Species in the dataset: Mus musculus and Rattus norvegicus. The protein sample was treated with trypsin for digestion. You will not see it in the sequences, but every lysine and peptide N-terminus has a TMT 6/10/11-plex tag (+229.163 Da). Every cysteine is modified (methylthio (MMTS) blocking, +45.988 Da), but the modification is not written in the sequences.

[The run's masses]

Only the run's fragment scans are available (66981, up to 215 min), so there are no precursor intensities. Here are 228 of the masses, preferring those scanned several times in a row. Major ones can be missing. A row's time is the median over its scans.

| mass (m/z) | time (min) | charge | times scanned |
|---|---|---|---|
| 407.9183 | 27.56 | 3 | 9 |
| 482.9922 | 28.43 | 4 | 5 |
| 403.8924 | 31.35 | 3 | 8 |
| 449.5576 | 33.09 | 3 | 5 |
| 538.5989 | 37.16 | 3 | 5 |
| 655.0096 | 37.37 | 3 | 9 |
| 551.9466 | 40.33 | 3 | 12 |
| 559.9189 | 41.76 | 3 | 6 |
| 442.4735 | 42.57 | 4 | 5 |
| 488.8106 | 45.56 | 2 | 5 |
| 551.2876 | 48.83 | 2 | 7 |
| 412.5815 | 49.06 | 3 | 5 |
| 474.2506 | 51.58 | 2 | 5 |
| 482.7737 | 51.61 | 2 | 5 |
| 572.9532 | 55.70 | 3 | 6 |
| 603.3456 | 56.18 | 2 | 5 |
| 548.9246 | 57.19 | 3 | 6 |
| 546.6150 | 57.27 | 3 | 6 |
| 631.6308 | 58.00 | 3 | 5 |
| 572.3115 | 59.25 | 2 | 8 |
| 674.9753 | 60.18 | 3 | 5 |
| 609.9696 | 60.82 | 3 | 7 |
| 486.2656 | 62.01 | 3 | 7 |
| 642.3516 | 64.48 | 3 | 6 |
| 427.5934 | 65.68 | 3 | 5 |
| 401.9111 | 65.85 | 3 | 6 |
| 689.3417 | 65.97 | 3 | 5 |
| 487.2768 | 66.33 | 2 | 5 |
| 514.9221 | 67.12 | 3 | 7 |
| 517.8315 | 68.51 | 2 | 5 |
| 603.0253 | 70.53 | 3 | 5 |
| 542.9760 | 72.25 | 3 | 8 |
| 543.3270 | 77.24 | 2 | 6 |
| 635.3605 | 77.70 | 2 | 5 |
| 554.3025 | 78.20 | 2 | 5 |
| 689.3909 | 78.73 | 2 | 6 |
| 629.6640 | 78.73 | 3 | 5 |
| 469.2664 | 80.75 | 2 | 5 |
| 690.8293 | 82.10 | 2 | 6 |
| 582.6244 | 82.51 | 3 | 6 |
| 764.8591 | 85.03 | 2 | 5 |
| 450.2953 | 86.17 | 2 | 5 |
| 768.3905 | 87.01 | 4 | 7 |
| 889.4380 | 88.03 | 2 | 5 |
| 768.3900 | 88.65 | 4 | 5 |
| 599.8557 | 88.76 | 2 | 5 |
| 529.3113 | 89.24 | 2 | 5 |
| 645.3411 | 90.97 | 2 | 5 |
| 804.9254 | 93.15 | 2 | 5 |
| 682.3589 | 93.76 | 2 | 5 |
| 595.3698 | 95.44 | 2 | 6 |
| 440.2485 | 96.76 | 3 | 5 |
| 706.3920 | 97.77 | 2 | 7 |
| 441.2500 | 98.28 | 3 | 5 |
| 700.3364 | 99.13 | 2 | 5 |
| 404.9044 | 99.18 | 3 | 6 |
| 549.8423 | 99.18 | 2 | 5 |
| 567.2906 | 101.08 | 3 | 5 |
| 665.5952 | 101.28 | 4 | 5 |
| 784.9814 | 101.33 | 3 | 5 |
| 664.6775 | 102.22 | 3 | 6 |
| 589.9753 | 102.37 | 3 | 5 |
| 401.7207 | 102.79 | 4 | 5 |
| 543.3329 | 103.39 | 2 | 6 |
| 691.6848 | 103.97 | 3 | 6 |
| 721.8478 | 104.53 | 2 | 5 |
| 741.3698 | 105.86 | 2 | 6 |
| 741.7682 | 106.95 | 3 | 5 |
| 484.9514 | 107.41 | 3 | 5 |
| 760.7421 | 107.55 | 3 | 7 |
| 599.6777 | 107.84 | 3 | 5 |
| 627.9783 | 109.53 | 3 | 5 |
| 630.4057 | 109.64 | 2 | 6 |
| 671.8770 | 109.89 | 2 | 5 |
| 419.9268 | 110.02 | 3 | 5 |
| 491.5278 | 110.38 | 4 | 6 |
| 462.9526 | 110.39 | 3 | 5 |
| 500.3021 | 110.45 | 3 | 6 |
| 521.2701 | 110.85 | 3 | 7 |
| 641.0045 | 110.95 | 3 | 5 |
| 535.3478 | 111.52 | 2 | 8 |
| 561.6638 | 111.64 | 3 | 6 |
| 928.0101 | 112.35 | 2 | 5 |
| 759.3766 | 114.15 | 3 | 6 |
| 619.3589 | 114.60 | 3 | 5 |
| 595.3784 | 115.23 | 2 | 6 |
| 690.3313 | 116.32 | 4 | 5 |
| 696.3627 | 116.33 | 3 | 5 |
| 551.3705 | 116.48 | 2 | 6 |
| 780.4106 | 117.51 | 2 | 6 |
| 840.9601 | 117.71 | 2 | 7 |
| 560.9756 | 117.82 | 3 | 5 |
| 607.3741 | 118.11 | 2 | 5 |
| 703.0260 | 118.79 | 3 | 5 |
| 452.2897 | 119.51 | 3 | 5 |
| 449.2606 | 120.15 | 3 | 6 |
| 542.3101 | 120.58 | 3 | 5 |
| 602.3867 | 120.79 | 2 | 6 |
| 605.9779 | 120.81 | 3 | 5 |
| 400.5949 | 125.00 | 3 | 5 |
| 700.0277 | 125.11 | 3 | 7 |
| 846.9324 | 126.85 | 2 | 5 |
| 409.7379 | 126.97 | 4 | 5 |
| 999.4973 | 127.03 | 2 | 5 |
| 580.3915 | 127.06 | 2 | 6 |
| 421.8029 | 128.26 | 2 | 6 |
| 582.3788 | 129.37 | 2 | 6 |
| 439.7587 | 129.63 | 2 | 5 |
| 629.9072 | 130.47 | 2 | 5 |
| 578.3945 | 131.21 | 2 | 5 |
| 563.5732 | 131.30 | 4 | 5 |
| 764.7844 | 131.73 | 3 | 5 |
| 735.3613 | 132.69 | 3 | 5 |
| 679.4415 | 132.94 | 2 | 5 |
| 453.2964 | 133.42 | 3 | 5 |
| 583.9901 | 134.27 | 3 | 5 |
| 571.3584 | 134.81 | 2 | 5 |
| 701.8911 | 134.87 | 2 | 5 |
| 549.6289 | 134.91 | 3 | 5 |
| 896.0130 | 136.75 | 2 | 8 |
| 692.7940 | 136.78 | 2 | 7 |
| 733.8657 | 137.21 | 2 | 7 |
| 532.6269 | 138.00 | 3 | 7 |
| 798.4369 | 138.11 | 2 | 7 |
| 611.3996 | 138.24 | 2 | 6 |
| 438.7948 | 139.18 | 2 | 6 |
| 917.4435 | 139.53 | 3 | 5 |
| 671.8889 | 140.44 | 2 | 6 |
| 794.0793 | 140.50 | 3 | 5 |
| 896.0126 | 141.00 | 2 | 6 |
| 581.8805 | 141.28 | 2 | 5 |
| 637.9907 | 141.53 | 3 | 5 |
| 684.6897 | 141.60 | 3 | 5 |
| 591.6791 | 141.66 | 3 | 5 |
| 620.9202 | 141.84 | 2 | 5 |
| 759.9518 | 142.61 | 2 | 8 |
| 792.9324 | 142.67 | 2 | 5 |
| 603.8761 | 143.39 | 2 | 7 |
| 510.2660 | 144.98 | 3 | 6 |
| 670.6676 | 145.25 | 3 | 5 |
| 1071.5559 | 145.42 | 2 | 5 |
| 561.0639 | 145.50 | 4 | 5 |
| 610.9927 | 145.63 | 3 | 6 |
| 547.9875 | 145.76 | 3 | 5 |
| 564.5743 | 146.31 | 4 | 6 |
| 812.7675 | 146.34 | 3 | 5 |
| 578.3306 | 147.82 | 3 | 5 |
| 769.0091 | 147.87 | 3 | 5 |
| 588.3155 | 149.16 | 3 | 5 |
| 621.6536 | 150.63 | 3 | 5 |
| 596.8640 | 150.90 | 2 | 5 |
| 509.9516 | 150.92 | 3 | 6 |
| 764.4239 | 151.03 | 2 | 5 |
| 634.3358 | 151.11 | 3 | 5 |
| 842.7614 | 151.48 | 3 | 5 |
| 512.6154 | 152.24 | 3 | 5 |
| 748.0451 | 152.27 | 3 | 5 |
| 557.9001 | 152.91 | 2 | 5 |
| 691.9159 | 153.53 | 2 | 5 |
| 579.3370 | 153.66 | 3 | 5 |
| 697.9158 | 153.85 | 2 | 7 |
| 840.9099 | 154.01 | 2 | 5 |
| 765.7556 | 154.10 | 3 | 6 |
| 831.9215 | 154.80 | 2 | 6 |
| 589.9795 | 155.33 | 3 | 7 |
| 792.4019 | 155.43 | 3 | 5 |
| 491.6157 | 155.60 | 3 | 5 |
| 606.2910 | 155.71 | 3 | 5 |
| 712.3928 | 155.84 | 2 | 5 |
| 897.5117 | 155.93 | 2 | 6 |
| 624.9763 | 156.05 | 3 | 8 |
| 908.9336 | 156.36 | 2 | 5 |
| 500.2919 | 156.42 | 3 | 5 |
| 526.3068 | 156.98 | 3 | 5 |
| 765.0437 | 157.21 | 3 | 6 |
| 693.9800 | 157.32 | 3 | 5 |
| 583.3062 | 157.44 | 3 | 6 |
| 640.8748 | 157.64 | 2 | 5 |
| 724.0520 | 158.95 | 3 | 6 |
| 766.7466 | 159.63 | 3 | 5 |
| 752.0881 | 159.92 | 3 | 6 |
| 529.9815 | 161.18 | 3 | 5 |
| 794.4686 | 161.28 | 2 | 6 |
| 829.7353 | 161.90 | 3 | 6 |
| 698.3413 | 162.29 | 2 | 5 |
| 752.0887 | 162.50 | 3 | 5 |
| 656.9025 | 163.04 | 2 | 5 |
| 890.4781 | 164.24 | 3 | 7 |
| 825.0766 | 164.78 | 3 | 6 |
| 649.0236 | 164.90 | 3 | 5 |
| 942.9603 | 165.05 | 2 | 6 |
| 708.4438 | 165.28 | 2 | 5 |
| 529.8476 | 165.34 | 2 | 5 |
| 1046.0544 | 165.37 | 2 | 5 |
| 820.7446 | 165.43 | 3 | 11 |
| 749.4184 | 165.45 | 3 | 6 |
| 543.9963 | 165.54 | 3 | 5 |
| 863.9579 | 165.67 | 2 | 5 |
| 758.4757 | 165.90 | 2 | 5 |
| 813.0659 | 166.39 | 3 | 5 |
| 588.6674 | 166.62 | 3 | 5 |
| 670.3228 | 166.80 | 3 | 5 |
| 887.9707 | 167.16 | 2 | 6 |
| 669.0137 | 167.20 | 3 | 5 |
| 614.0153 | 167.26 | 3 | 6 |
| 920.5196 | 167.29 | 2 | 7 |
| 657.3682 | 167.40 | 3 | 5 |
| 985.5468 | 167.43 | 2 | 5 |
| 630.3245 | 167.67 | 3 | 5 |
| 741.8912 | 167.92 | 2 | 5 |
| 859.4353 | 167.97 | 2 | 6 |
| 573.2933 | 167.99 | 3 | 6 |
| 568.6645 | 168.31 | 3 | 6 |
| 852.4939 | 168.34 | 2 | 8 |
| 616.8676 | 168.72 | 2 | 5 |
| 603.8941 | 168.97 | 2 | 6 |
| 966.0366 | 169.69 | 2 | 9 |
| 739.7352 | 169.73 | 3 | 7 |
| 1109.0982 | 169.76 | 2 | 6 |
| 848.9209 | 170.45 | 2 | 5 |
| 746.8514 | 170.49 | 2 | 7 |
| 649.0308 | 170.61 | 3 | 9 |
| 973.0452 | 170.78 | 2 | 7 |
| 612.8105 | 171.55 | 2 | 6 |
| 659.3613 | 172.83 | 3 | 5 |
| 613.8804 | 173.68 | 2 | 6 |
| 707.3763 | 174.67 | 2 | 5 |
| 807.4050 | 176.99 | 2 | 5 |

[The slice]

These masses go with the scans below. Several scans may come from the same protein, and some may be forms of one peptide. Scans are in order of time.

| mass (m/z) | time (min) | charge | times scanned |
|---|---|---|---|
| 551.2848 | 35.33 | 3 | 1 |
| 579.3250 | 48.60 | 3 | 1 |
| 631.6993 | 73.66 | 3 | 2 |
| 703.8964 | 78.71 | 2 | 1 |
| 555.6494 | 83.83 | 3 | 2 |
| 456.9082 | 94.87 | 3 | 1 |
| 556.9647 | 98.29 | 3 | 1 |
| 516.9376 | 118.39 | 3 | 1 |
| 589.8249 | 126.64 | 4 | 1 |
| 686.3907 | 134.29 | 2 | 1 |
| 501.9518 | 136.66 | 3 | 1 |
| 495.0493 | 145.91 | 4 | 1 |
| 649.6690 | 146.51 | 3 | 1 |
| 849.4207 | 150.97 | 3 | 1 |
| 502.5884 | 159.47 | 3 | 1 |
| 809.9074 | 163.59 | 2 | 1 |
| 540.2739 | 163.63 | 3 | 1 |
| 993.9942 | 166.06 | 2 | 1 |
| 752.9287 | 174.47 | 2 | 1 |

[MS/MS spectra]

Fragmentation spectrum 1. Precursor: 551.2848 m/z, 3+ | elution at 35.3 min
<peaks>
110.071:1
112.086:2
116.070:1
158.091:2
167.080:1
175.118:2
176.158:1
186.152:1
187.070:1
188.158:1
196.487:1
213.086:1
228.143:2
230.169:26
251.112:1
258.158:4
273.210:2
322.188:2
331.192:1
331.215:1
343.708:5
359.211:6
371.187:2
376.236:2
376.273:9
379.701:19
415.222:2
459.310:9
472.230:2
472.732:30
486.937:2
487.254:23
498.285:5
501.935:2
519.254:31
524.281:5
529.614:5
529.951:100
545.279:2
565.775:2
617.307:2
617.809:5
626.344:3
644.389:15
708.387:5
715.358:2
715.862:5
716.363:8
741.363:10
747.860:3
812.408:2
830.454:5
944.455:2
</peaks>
Fragment ions: precursor-CH4SO+++ at 529.951; b6++ at 472.732; tag ion at 230.169; b4++ at 379.701; y4-CH4SO+ at 644.389; b4-NH3+ at 741.363; y1+ at 376.273; y2-CH4SO+ at 459.310; b1+ at 359.211; b2-NH3+ at 498.285; y6-CH4SO+ at 830.454; y4+ at 708.387; b2++ at 258.158; b3-NH3+ at 626.344; b3++ at 322.188; b6+ at 944.455; b4-NH3++ at 371.187; Imm-R-NH3 at 112.086; b5-NH3+ at 812.408; b5++ at 415.222; precursor-H2O+++ at 545.279; a1+ at 331.215
Candidate: ERQDADGQM(ox)K (99%)

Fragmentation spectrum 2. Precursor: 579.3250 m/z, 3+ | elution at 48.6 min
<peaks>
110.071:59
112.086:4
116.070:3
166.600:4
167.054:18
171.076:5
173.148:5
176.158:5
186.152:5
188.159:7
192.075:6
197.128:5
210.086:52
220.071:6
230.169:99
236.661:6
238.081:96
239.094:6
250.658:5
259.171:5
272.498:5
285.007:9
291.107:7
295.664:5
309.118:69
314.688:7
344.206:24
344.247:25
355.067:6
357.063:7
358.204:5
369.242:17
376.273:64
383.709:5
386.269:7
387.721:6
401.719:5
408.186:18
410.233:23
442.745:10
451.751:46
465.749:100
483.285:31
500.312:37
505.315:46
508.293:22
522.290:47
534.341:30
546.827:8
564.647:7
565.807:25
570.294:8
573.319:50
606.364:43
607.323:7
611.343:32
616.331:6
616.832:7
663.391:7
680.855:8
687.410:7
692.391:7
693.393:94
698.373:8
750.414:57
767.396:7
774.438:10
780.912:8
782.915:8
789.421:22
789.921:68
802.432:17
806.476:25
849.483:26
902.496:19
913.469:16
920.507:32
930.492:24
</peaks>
Fragment ions: b6++ at 465.749; tag ion at 230.169; y4+ at 693.393; y1+ at 376.273; precursor-H2O+++ at 573.319; b7++ at 522.290; y2+ at 505.315; y3+ at 606.364; b2+ at 500.312; b3-NH3+ at 611.343; b2-NH3+ at 483.285; y5+ at 806.476; b8++ at 565.807; b6+ at 930.492; a6+ at 902.496; b5+ at 802.432; b6-NH3+ at 913.469; a5+ at 774.438; b4-NH3+ at 698.373; b10++ at 680.855; b1+ at 386.269; b3++ at 314.688; b9++ isotope at 616.832; b9-H2O++ at 607.323; b9++ at 616.331; b4++ at 358.204; b5++ at 401.719; b2++ at 250.658; Imm-R-NH3 at 112.086
Candidate: RNQSSQISTEK (99%)

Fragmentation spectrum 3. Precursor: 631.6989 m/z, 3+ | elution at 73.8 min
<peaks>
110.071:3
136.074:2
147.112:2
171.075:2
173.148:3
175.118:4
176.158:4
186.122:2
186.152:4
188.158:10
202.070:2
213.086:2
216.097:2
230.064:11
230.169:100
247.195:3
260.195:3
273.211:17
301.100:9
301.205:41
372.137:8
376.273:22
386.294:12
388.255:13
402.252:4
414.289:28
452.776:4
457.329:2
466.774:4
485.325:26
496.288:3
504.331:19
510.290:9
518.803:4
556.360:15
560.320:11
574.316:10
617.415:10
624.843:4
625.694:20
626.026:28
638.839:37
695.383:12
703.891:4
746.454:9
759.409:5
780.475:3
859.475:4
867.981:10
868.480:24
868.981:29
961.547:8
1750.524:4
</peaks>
Fragment ions: tag ion at 230.169; b7++ at 638.839; precursor-NH3+++ at 626.026; y1+ at 376.273; precursor-H2O+++ at 625.694; y2+ at 504.331; b8++ at 695.383; y3+ at 617.415; b6++ at 574.316; b5++ at 510.290; y4+ at 746.454; y6+ at 961.547; b9++ at 759.409; b3++ at 402.252; b4++ at 466.774
Candidate: KSEESQEIQK (99%)

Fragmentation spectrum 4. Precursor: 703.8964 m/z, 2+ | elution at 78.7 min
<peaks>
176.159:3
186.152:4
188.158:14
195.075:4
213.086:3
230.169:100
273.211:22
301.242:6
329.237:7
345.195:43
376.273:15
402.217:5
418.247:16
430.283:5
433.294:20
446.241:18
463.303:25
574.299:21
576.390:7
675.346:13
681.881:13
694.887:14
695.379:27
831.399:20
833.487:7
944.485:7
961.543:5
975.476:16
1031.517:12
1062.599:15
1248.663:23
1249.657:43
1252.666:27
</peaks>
Fragment ions: tag ion at 230.169; b1+ at 345.195; precursor-NH3++ at 695.379; y2+ at 463.303; b3+ at 574.299; b5+ at 831.399; b2+ at 446.241; a2+ at 418.247; y1+ at 376.273; y7+ at 1062.599; precursor-H2O++ at 694.887; b7+ at 1031.517; y3+ at 576.390; y5+ at 833.487; b6+ at 944.485; y6+ at 961.543
Candidate: DTQEQLSK (99%)

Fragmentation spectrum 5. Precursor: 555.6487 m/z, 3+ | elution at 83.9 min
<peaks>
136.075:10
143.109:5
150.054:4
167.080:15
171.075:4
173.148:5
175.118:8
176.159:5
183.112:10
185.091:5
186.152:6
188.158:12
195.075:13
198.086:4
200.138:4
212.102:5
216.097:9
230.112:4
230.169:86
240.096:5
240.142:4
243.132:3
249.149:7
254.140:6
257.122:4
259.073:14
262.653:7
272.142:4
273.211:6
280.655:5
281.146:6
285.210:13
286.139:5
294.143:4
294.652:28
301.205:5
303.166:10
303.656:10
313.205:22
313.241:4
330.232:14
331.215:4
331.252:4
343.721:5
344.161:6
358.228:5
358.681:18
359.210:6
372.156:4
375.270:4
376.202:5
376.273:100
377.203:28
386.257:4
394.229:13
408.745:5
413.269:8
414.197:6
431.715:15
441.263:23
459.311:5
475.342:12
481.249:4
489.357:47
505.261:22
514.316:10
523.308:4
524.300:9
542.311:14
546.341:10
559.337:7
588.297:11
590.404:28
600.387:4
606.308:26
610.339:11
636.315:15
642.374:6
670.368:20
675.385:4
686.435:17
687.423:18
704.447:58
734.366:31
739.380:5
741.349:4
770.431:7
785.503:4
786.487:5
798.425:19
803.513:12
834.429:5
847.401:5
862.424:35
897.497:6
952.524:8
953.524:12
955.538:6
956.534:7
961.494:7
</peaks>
Fragment ions: y1+ at 376.273; tag ion at 230.169; y4+ at 704.447; y2+ at 489.357; b5+ at 862.424; b4+ at 734.366; y3+ at 590.404; b1+ at 377.203; b3+ at 606.308; b2-CH4SO+ at 441.263; b2+ at 505.261; b4-CH4SO+ at 670.368; b5-CH4SO+ at 798.425; y4-NH3+ at 687.423; y4-H2O+ at 686.435; b3-CH4SO+ at 542.311; y5+ at 803.513; b3-H2O+ at 588.297; b6+ at 961.494; b6-CH4SO+ at 897.497; y5-NH3+ at 786.487; y4-H2O++ at 343.721; a5+ at 834.429; y5-H2O+ at 785.503
Candidate: M(ox)QTQQVNTLK (99%)

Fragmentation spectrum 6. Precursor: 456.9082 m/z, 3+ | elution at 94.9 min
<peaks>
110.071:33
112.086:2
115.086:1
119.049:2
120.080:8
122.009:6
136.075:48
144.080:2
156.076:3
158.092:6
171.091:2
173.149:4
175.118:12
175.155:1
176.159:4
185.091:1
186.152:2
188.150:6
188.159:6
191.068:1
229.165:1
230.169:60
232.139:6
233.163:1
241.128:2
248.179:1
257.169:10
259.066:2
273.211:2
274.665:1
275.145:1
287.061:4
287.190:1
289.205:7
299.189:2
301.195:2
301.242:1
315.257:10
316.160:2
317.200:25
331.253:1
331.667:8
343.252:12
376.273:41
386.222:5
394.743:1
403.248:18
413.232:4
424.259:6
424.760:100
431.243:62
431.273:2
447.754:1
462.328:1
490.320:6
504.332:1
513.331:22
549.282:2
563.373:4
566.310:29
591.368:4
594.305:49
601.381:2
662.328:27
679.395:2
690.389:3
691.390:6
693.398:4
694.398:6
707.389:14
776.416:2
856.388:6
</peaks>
Fragment ions: b2+ at 431.243; tag ion at 230.169; b3+ at 594.305; Imm-Y at 136.075; y1+ at 376.273; Imm-H at 110.071; a3+ at 566.310; y3+ at 662.328; b1+ at 317.200; y2+ at 513.331; a2+ at 403.248; b4+ at 707.389; y2++ at 257.169; y3++ at 331.667; a1+ at 289.205; b5+ at 856.388; b2-H2O+ at 413.232; int(CH) at 287.061; a4+ at 679.395; int(CH-CO) at 259.066
Candidate: SNYICHK (99%)

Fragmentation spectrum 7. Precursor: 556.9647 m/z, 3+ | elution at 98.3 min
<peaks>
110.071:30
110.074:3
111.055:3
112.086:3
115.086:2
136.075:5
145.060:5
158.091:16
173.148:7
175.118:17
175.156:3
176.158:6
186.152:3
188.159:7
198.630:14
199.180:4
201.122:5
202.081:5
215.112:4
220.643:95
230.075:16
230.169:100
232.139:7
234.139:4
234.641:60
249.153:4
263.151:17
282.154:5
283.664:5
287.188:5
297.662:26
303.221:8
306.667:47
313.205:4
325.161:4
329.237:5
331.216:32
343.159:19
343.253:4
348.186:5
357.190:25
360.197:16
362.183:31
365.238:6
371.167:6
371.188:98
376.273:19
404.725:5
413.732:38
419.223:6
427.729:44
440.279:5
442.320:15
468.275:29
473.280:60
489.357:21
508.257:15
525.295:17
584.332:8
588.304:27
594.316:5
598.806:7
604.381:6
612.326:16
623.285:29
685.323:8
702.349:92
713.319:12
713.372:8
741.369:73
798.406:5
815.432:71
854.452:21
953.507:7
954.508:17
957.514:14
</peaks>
Fragment ions: tag ion at 230.169; b5++ at 371.188; y6+ at 702.349; b5+ at 741.369; y7+ at 815.432; b2++ at 234.641; y4+ at 473.280; b4++ at 306.667; b6++ at 427.729; b1+ at 331.216; b5-H2O++ at 362.183; Imm-H at 110.071; b2+ at 468.275; y5+ at 588.304; b4-H2O++ at 297.662; b6+ at 854.452; int(IND) at 343.159; b3+ at 525.295; b3++ at 263.151; y1+ at 175.118; int(ND) at 230.075; y3+ at 360.197; y1-NH3+ at 158.091; b4+ at 612.326; a5+ at 713.372; a1+ at 303.221; a4+ at 584.332; y6-NH3+ at 685.323; y2+ at 232.139; b9++ at 598.806; a2+ at 440.279; y7-NH3+ at 798.406; b4-H2O+ at 594.316; int(ND-CO) at 202.081; int(GS) at 145.060; y2-NH3+ at 215.112; Imm-R-NH3 at 112.086
Candidate: THGSEIINDLQGR (99%)

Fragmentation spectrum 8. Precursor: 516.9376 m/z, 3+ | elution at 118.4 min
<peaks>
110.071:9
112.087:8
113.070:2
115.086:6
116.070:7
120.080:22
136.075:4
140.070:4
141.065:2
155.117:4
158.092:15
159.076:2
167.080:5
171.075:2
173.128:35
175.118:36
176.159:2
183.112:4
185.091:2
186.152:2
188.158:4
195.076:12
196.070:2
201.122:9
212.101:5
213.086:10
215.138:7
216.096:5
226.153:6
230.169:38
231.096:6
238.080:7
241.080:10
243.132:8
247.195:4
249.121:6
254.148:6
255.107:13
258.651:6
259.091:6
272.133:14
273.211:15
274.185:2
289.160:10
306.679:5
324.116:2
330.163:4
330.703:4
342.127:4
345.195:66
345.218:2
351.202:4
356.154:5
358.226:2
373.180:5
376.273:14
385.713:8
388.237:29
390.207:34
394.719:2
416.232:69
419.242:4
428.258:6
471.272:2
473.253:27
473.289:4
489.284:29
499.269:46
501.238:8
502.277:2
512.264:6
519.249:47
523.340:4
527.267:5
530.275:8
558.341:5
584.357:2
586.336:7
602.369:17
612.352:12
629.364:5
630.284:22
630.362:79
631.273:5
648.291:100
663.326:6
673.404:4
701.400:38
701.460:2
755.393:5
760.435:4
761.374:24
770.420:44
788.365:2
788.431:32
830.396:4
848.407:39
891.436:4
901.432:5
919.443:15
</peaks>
Fragment ions: y5+ at 648.291; b4+ at 630.362; b2+ at 416.232; b1+ at 345.195; y4+ at 519.249; b3-H2O+ at 499.269; b6-H2O+ at 770.420; y7+ at 848.407; b5+ at 701.400; tag ion at 230.169; y1+ at 175.118; int(SL-CO) at 173.128; y3+ at 390.207; b6+ at 788.431; a3+ at 489.284; a2+ at 388.237; y6+ at 761.374; y5-H2O+ at 630.284; a4+ at 602.369; y1-NH3+ at 158.092; y8+ at 919.443; y2-NH3+ at 272.133; b4-H2O+ at 612.352; int(EE-H2O) at 241.080; y2+ at 289.160; int(ET-H2O) at 213.086; int(SL) at 201.122; int(LE) at 243.132; Imm-R-NH3 at 112.087; y4-H2O+ at 501.238; int(TI) at 215.138; int(ET) at 231.096; int(EE) at 259.091; y8-H2O+ at 901.432; y3-NH3+ at 373.180; int(TN) at 216.096; a6+ at 760.435; y7-H2O+ at 830.396; int(SL-H2O) at 183.112; int(SLE) at 330.163; a5+ at 673.404; int(AS-H2O) at 141.065; int(AS) at 159.076
Candidate: DATIASLEETNR (99%)

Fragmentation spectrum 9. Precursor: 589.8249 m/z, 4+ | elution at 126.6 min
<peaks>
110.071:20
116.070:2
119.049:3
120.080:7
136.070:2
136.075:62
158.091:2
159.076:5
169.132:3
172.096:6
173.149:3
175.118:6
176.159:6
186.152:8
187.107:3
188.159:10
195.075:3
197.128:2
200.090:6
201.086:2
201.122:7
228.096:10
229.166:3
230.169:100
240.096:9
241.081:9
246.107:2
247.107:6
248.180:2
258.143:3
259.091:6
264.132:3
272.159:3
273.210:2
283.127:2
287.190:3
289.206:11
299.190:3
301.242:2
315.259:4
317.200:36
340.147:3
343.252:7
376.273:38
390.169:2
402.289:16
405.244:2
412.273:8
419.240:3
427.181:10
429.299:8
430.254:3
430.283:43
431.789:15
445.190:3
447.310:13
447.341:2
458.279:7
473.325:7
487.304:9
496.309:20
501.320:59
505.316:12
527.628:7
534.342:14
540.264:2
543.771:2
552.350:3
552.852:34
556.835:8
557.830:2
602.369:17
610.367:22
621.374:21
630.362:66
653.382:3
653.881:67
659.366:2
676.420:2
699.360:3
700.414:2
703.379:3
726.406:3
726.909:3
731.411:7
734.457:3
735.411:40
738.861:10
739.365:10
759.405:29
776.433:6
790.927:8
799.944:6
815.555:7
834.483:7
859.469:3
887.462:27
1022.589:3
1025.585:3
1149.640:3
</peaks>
Fragment ions: tag ion at 230.169; y7++ at 653.881; b4+ at 630.362; Imm-Y at 136.075; b3+ at 501.320; b2+ at 430.283; y8++ at 735.411; y1+ at 376.273; b1+ at 317.200; y5++ at 552.852; b5+ at 759.405; b6+ at 887.462; y6++ at 610.367; y4++ at 496.309; a4+ at 602.369; a2+ at 402.289; y3++ at 431.789; y2+ at 505.316; a1+ at 289.206; int(EE-H2O) at 241.081; y2-H2O+ at 487.304; y9-NH3++ at 790.927; b2-H2O+ at 412.273; a3+ at 473.325; a5+ at 731.411; int(EE) at 259.091; int(SDLE) at 445.190; a6+ at 859.469; y8-H2O++ isotope at 726.909; y8-H2O++ at 726.406; int(AE) at 201.086
Candidate: SIAEEQYSDLEKEK (99%)

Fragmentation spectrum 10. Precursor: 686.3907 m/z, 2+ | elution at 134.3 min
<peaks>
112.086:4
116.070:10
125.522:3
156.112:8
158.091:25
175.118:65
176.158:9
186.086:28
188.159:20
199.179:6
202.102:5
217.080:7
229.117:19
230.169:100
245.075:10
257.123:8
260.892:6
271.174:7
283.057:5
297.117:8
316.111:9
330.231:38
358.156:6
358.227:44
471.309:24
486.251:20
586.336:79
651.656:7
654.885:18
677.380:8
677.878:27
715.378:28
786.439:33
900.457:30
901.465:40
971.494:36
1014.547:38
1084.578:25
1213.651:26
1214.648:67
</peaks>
Fragment ions: tag ion at 230.169; b3+ at 586.336; y1+ at 175.118; b1+ at 358.227; y8+ at 901.465; y9+ at 1014.547; a1+ at 330.231; b7+ at 971.494; y7+ at 786.439; b6+ at 900.457; b4+ at 715.378; int(AN) at 186.086; precursor-NH3++ at 677.878; y1-NH3+ at 158.091; b8+ at 1084.578; b2+ at 471.309; int(LD) at 229.117; int(DE) at 245.075; int(DEA) at 316.111; int(ANA) at 257.123; precursor-H2O++ at 677.380; y2-NH3+ at 271.174; int(DE-CO) at 217.080; int(LDE) at 358.156; Imm-R-NH3 at 112.086
Candidate: QLDEANALLR (99%)

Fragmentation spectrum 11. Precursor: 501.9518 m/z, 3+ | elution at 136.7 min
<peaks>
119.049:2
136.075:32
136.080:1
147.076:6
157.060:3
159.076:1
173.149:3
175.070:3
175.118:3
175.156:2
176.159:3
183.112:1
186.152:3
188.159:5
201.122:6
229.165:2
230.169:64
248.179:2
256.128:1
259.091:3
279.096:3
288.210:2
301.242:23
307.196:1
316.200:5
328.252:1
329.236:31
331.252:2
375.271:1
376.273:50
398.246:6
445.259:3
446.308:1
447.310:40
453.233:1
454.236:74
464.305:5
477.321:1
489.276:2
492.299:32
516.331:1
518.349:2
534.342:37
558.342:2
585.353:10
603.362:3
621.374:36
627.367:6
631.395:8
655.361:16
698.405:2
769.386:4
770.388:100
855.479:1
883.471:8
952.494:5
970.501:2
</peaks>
Fragment ions: b4+ at 770.388; tag ion at 230.169; y1+ at 376.273; y2+ at 447.310; y3+ at 534.342; y4+ at 621.374; Imm-Y at 136.075; b2+ at 492.299; b1+ at 329.236; a1+ at 301.242; b3+ at 655.361; b5+ at 883.471; int(IS) at 201.122; int(SS-CO) at 147.076; a3+ at 627.367; a2+ at 464.305; b6-H2O+ at 952.494; y4-H2O+ at 603.362; int(SS) at 175.070; int(YD) at 279.096; int(SS-H2O) at 157.060; b6+ at 970.501; y3-H2O+ at 516.331; int(IS-H2O) at 183.112; int(SA) at 159.076; a5+ at 855.479
Candidate: VYYDISSAK (99%)

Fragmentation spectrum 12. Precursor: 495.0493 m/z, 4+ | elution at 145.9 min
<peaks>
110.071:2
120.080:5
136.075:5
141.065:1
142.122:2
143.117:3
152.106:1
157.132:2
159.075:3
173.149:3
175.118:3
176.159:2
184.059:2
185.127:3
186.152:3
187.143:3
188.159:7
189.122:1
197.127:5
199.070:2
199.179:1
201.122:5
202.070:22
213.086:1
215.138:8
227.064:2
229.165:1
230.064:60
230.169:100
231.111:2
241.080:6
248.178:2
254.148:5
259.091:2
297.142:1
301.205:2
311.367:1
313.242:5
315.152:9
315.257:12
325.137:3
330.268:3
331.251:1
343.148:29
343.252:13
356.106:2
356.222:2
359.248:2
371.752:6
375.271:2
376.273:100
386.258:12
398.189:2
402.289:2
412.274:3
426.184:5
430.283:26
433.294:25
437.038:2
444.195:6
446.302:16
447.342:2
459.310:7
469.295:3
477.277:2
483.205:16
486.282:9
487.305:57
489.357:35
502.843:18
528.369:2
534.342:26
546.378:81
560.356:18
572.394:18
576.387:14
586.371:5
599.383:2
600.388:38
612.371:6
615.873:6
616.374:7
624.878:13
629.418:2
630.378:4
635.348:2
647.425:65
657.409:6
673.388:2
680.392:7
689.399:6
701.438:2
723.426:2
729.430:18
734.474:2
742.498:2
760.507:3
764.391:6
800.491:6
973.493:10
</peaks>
Fragment ions: tag ion at 230.169; y1+ at 376.273; b3+ at 487.305; b4+ at 600.388; b2+ at 430.283; y3+ at 534.342; y2+ at 433.294; a4+ at 572.394; y5++ at 502.843; b5+ at 729.430; y6++ at 560.356; y4++ at 446.302; b1+ at 343.252; y7++ at 624.878; a1+ at 315.257; b7+ at 973.493; y8-H2O++ at 680.392; a3+ at 459.310; y7-H2O++ isotope at 616.374; y7-H2O++ at 615.873; y8++ at 689.399; int(DLK) at 586.371; b2-H2O+ at 412.274; b3-H2O+ at 469.295; a2+ at 402.289; a5+ at 701.438; int(LKTG) at 629.418; y1-NH3+ at 359.248
Candidate: ISGLEEDLKTGK (99%)

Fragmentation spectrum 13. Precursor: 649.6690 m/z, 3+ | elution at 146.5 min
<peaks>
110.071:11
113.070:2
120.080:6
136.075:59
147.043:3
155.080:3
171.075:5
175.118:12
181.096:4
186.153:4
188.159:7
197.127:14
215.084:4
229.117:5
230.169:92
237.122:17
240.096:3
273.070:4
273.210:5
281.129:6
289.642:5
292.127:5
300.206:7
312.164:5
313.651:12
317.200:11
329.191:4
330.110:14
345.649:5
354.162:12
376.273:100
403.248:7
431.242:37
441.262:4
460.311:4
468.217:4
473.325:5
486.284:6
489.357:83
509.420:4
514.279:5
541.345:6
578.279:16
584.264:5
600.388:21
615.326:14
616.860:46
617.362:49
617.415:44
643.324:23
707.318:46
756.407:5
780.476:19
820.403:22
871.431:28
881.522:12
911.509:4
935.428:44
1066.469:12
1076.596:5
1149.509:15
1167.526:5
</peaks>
Fragment ions: y1+ at 376.273; tag ion at 230.169; y2+ at 489.357; Imm-Y at 136.075; b4+ at 707.318; y3+ at 617.415; b6+ at 935.428; b2+ at 431.242; b6-CH4SO+ at 871.431; b4-CH4SO+ at 643.324; b5+ at 820.403; y3-NH3+ at 600.388; y4+ at 780.476; b3+ at 578.279; b8-H2O+ at 1149.509; b7+ at 1066.469; y5+ at 881.522; b1+ at 317.200; a2+ at 403.248; int(YQ) at 292.127; b3-CH4SO+ at 514.279; b5-CH4SO+ at 756.407; int(ID) at 229.117; y5++ at 441.262
Candidate: SNM(ox)EIDMTYQLK (99%)

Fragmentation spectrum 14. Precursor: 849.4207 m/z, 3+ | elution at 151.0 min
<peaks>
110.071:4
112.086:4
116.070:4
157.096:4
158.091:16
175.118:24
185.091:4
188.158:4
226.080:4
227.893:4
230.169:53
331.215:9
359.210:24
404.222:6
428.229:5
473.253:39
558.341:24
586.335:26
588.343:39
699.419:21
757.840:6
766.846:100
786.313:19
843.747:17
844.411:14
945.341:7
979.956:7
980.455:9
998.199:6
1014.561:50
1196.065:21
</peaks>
Fragment ions: y13++ at 766.846; tag ion at 230.169; b7+ at 1014.561; y5+ at 588.343; b2+ at 473.253; b3+ at 586.335; a3+ at 558.341; b1+ at 359.210; y1+ at 175.118; b4+ at 699.419; precursor-NH3+++ at 843.747; y1-NH3+ at 158.091; b15++ isotope at 980.455; a1+ at 331.215; b15++ at 979.956; y13-H2O++ at 757.840; y3+ at 404.222; int(SP) at 185.091; int(SP-CO) at 157.096; Imm-R-NH3 at 112.086
Candidate: ENLLLSDSPPCRENDAIQTR (90%)

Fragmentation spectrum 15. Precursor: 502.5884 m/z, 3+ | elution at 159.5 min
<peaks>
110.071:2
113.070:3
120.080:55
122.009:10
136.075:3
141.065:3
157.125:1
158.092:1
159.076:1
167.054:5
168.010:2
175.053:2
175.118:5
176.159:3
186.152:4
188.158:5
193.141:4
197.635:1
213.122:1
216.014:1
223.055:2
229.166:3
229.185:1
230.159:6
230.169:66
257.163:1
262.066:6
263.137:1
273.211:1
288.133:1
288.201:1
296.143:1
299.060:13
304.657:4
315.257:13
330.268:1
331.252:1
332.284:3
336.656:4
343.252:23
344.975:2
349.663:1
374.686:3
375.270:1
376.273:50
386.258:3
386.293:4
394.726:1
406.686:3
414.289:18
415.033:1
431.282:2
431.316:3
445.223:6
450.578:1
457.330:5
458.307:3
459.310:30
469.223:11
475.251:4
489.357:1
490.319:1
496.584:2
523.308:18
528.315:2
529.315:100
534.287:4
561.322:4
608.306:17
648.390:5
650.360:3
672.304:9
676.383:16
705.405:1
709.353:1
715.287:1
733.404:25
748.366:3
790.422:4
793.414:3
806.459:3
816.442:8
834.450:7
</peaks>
Fragment ions: b3+ at 529.315; tag ion at 230.169; Imm-F at 120.080; y1+ at 376.273; y2-CH4SO+ at 459.310; b5+ at 733.404; b1+ at 343.252; b2+ at 414.289; y2+ at 523.308; y3-CH4SO+ at 608.306; b4+ at 676.383; a1+ at 315.257; y3+ at 672.304; b6-H2O+ at 816.442; b6+ at 834.450; a4+ at 648.390; y3++ at 336.656; a2+ at 386.293; y3-CH4SO++ at 304.657; a6+ at 806.459; int(GT-H2O) at 141.065; y5-H2O++ at 406.686; precursor-H2O+++ at 496.584; y4-CH4SO+ at 709.353; int(GT) at 159.076; a5+ at 705.405
Candidate: LADFGTCM(ox)K (99%)

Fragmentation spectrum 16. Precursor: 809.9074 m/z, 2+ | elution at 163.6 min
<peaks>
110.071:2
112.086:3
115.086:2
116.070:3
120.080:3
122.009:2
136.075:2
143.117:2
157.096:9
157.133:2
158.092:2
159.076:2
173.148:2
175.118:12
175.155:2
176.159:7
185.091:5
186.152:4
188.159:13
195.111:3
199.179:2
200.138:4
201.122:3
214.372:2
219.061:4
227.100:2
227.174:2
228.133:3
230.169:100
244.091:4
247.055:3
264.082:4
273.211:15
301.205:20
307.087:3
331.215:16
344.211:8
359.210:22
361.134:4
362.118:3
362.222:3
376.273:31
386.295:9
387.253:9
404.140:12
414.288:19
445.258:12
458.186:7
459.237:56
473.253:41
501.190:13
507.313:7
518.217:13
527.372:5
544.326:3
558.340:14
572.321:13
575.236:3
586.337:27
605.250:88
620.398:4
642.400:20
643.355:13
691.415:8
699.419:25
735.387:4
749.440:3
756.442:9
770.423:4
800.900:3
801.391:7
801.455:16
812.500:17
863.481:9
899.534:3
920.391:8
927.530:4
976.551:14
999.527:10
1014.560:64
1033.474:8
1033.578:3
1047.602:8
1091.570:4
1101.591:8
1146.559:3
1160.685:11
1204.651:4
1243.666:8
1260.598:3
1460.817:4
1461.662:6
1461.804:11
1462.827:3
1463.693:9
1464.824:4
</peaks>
Relative to scan 14, this peptide measures about 927.44 Da lighter. The peaks in common include scan 14's b1+, b2+, b3+, b4+, b7+ and y1+.
Fragment ions: tag ion at 230.169; y5+ at 605.250; b7+ at 1014.560; b2+ at 473.253; b3+ at 586.337; b4+ at 699.419; b1+ at 359.210; b5+ at 812.500; a1+ at 331.215; a3+ at 558.340; y4+ at 518.217; y4-NH3+ at 501.190; y3-NH3+ at 404.140; y1+ at 175.118; a2+ at 445.258; int(SP-CO) at 157.096; y8+ at 920.391; b8+ at 1101.591; y9+ at 1033.474; precursor-NH3++ at 801.391; int(SP) at 185.091; int(NL-CO) at 200.138; int(PC-CO) at 219.061; b6+ at 899.534; int(NL) at 228.133; y10+ at 1146.559; y11+ at 1260.598; int(PP) at 195.111; precursor-H2O++ at 800.900; y2-NH3+ at 307.087; int(PC) at 247.055; Imm-R-NH3 at 112.086; int(LS) at 201.122; int(LL) at 227.174; int(LL-CO) at 199.179; y1-NH3+ at 158.092
Candidate: ENLLLSDSPPCR (99%)

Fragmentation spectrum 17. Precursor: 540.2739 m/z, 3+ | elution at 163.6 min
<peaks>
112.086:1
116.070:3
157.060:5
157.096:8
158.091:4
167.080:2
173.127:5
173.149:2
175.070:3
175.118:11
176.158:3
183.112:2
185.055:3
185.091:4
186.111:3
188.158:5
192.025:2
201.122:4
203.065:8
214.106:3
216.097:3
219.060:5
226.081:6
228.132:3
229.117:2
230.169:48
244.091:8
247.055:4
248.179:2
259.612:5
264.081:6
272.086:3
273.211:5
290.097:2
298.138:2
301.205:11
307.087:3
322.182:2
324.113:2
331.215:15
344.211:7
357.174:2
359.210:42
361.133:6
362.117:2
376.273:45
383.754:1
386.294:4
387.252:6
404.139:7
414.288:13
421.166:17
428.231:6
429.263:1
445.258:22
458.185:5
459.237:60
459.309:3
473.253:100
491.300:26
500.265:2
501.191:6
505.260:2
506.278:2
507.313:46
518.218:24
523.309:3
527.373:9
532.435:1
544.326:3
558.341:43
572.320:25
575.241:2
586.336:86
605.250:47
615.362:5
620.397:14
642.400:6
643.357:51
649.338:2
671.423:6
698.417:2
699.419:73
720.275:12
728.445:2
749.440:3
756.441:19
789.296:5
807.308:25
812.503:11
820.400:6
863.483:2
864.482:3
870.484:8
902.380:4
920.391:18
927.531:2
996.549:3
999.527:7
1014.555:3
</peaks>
The same neutral mass as scan 16, at another charge and at about the same time. Shared peaks include that scan's b3+, b4+, b5+, b7+, y1+, y4+, y5+ and y8+.
Fragment ions: b2+ at 473.253; b3+ at 586.336; b4+ at 699.419; tag ion at 230.169; y5+ at 605.250; a3+ at 558.341; b1+ at 359.210; y7+ at 807.308; y4+ at 518.218; a2+ at 445.258; y8+ at 920.391; y3+ at 421.166; a1+ at 331.215; y6+ at 720.275; b5+ at 812.503; y1+ at 175.118; int(SP-CO) at 157.096; int(SD) at 203.065; y3-NH3+ at 404.139; a4+ at 671.423; y4-NH3+ at 501.191; int(PC-CO) at 219.060; y4++ at 259.612; int(LS-CO) at 173.127; y7-H2O+ at 789.296; int(LS) at 201.122; y8-H2O+ at 902.380; int(SP) at 185.091; y1-NH3+ at 158.091; int(PC) at 247.055; b7-H2O+ at 996.549; y2-NH3+ at 307.087; b7+ at 1014.555; int(SD-H2O) at 185.055; int(NL) at 228.132; int(SD-CO) at 175.070; int(SDS-H2O) at 272.086; int(LS-H2O) at 183.112; y2+ at 324.113; int(SP-H2O) at 167.080; int(SDS) at 290.097; Imm-R-NH3 at 112.086
Candidate: ENLLLSDSPPCR (99%)

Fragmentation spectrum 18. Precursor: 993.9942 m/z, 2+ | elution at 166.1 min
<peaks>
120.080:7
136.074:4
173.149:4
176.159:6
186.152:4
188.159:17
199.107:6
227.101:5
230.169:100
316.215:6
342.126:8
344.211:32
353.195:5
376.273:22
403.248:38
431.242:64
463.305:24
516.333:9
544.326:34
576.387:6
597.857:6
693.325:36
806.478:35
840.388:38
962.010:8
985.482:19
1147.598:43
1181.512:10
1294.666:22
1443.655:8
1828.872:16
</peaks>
Fragment ions: tag ion at 230.169; b2+ at 431.242; y8+ at 1147.598; a2+ at 403.248; b5+ at 840.388; b4+ at 693.325; y5+ at 806.478; b3+ at 544.326; b1+ at 344.211; y2+ at 463.305; y9+ at 1294.666; y1+ at 376.273; precursor-NH3++ at 985.482; b8+ at 1181.512; a3+ at 516.333; int(PED) at 342.126; y10+ at 1443.655; Imm-F at 120.080; int(PE-CO) at 199.107; a1+ at 316.215; y3+ at 576.387; int(PE) at 227.101
Candidate: NSLCFPEDTEISK (99%)

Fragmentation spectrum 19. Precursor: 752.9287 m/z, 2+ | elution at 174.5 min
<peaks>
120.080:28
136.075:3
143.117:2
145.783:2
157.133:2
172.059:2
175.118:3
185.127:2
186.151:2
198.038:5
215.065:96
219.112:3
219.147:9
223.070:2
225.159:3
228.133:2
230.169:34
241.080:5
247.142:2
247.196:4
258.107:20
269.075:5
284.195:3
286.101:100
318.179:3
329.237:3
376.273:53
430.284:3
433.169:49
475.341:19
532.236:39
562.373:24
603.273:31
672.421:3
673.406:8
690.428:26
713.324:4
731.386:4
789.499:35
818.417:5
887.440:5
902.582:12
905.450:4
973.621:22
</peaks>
Fragment ions: nothing assigned
Candidate: not identified

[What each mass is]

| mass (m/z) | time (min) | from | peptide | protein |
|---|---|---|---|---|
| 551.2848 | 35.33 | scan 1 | ERQDADGQM(ox)K | Rock2 |
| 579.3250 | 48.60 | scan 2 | RNQSSQISTEK | Rock2 |
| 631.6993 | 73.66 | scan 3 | KSEESQEIQK | Rock2 |
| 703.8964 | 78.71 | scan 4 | DTQEQLSK | Rock2 |
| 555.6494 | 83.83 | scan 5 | M(ox)QTQQVNTLK | Rock2 |
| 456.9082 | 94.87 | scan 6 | SNYICHK | Rock2 |
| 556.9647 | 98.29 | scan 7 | THGSEIINDLQGR | Rock2 |
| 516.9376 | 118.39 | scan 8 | DATIASLEETNR | Rock2 |
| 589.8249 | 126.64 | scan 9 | SIAEEQYSDLEKEK | Rock2 |
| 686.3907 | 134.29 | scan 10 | QLDEANALLR | Rock2 |
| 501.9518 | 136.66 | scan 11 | VYYDISSAK | Rock2 |
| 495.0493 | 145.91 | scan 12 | ISGLEEDLKTGK | Rock2 |
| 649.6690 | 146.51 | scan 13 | SNM(ox)EIDMTYQLK | Rock2 |
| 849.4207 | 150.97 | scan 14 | ENLLLSDSPPCRENDAIQTR | Rock2 |
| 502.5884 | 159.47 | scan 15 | LADFGTCM(ox)K | Rock2 (or a close relative) |
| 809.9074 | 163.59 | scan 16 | ENLLLSDSPPCR | Rock2 |
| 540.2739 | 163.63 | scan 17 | ENLLLSDSPPCR | Rock2 |
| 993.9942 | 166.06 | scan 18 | NSLCFPEDTEISK | Rock2 |
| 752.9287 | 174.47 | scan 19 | unlabelled | - |

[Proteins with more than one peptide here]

- Scans 1, 2, 3, 4, 5, 6, 7, 8, 9, 10, 11, 12, 13, 14, 15, 16, 17 and 18: 17 peptides of Rho-associated protein kinase 2 (Rock2, Q62868, Rattus norvegicus). These scans cover residues 230-238, 311-323, 418-447, 546-556, 563-572, 635-659, 684-695, 812-821, 851-860, 930-943, 965-976, 998-1005, 1253-1259 and 1317-1325 of its 1388 residues. 1 of the peptides could also come from a close relative.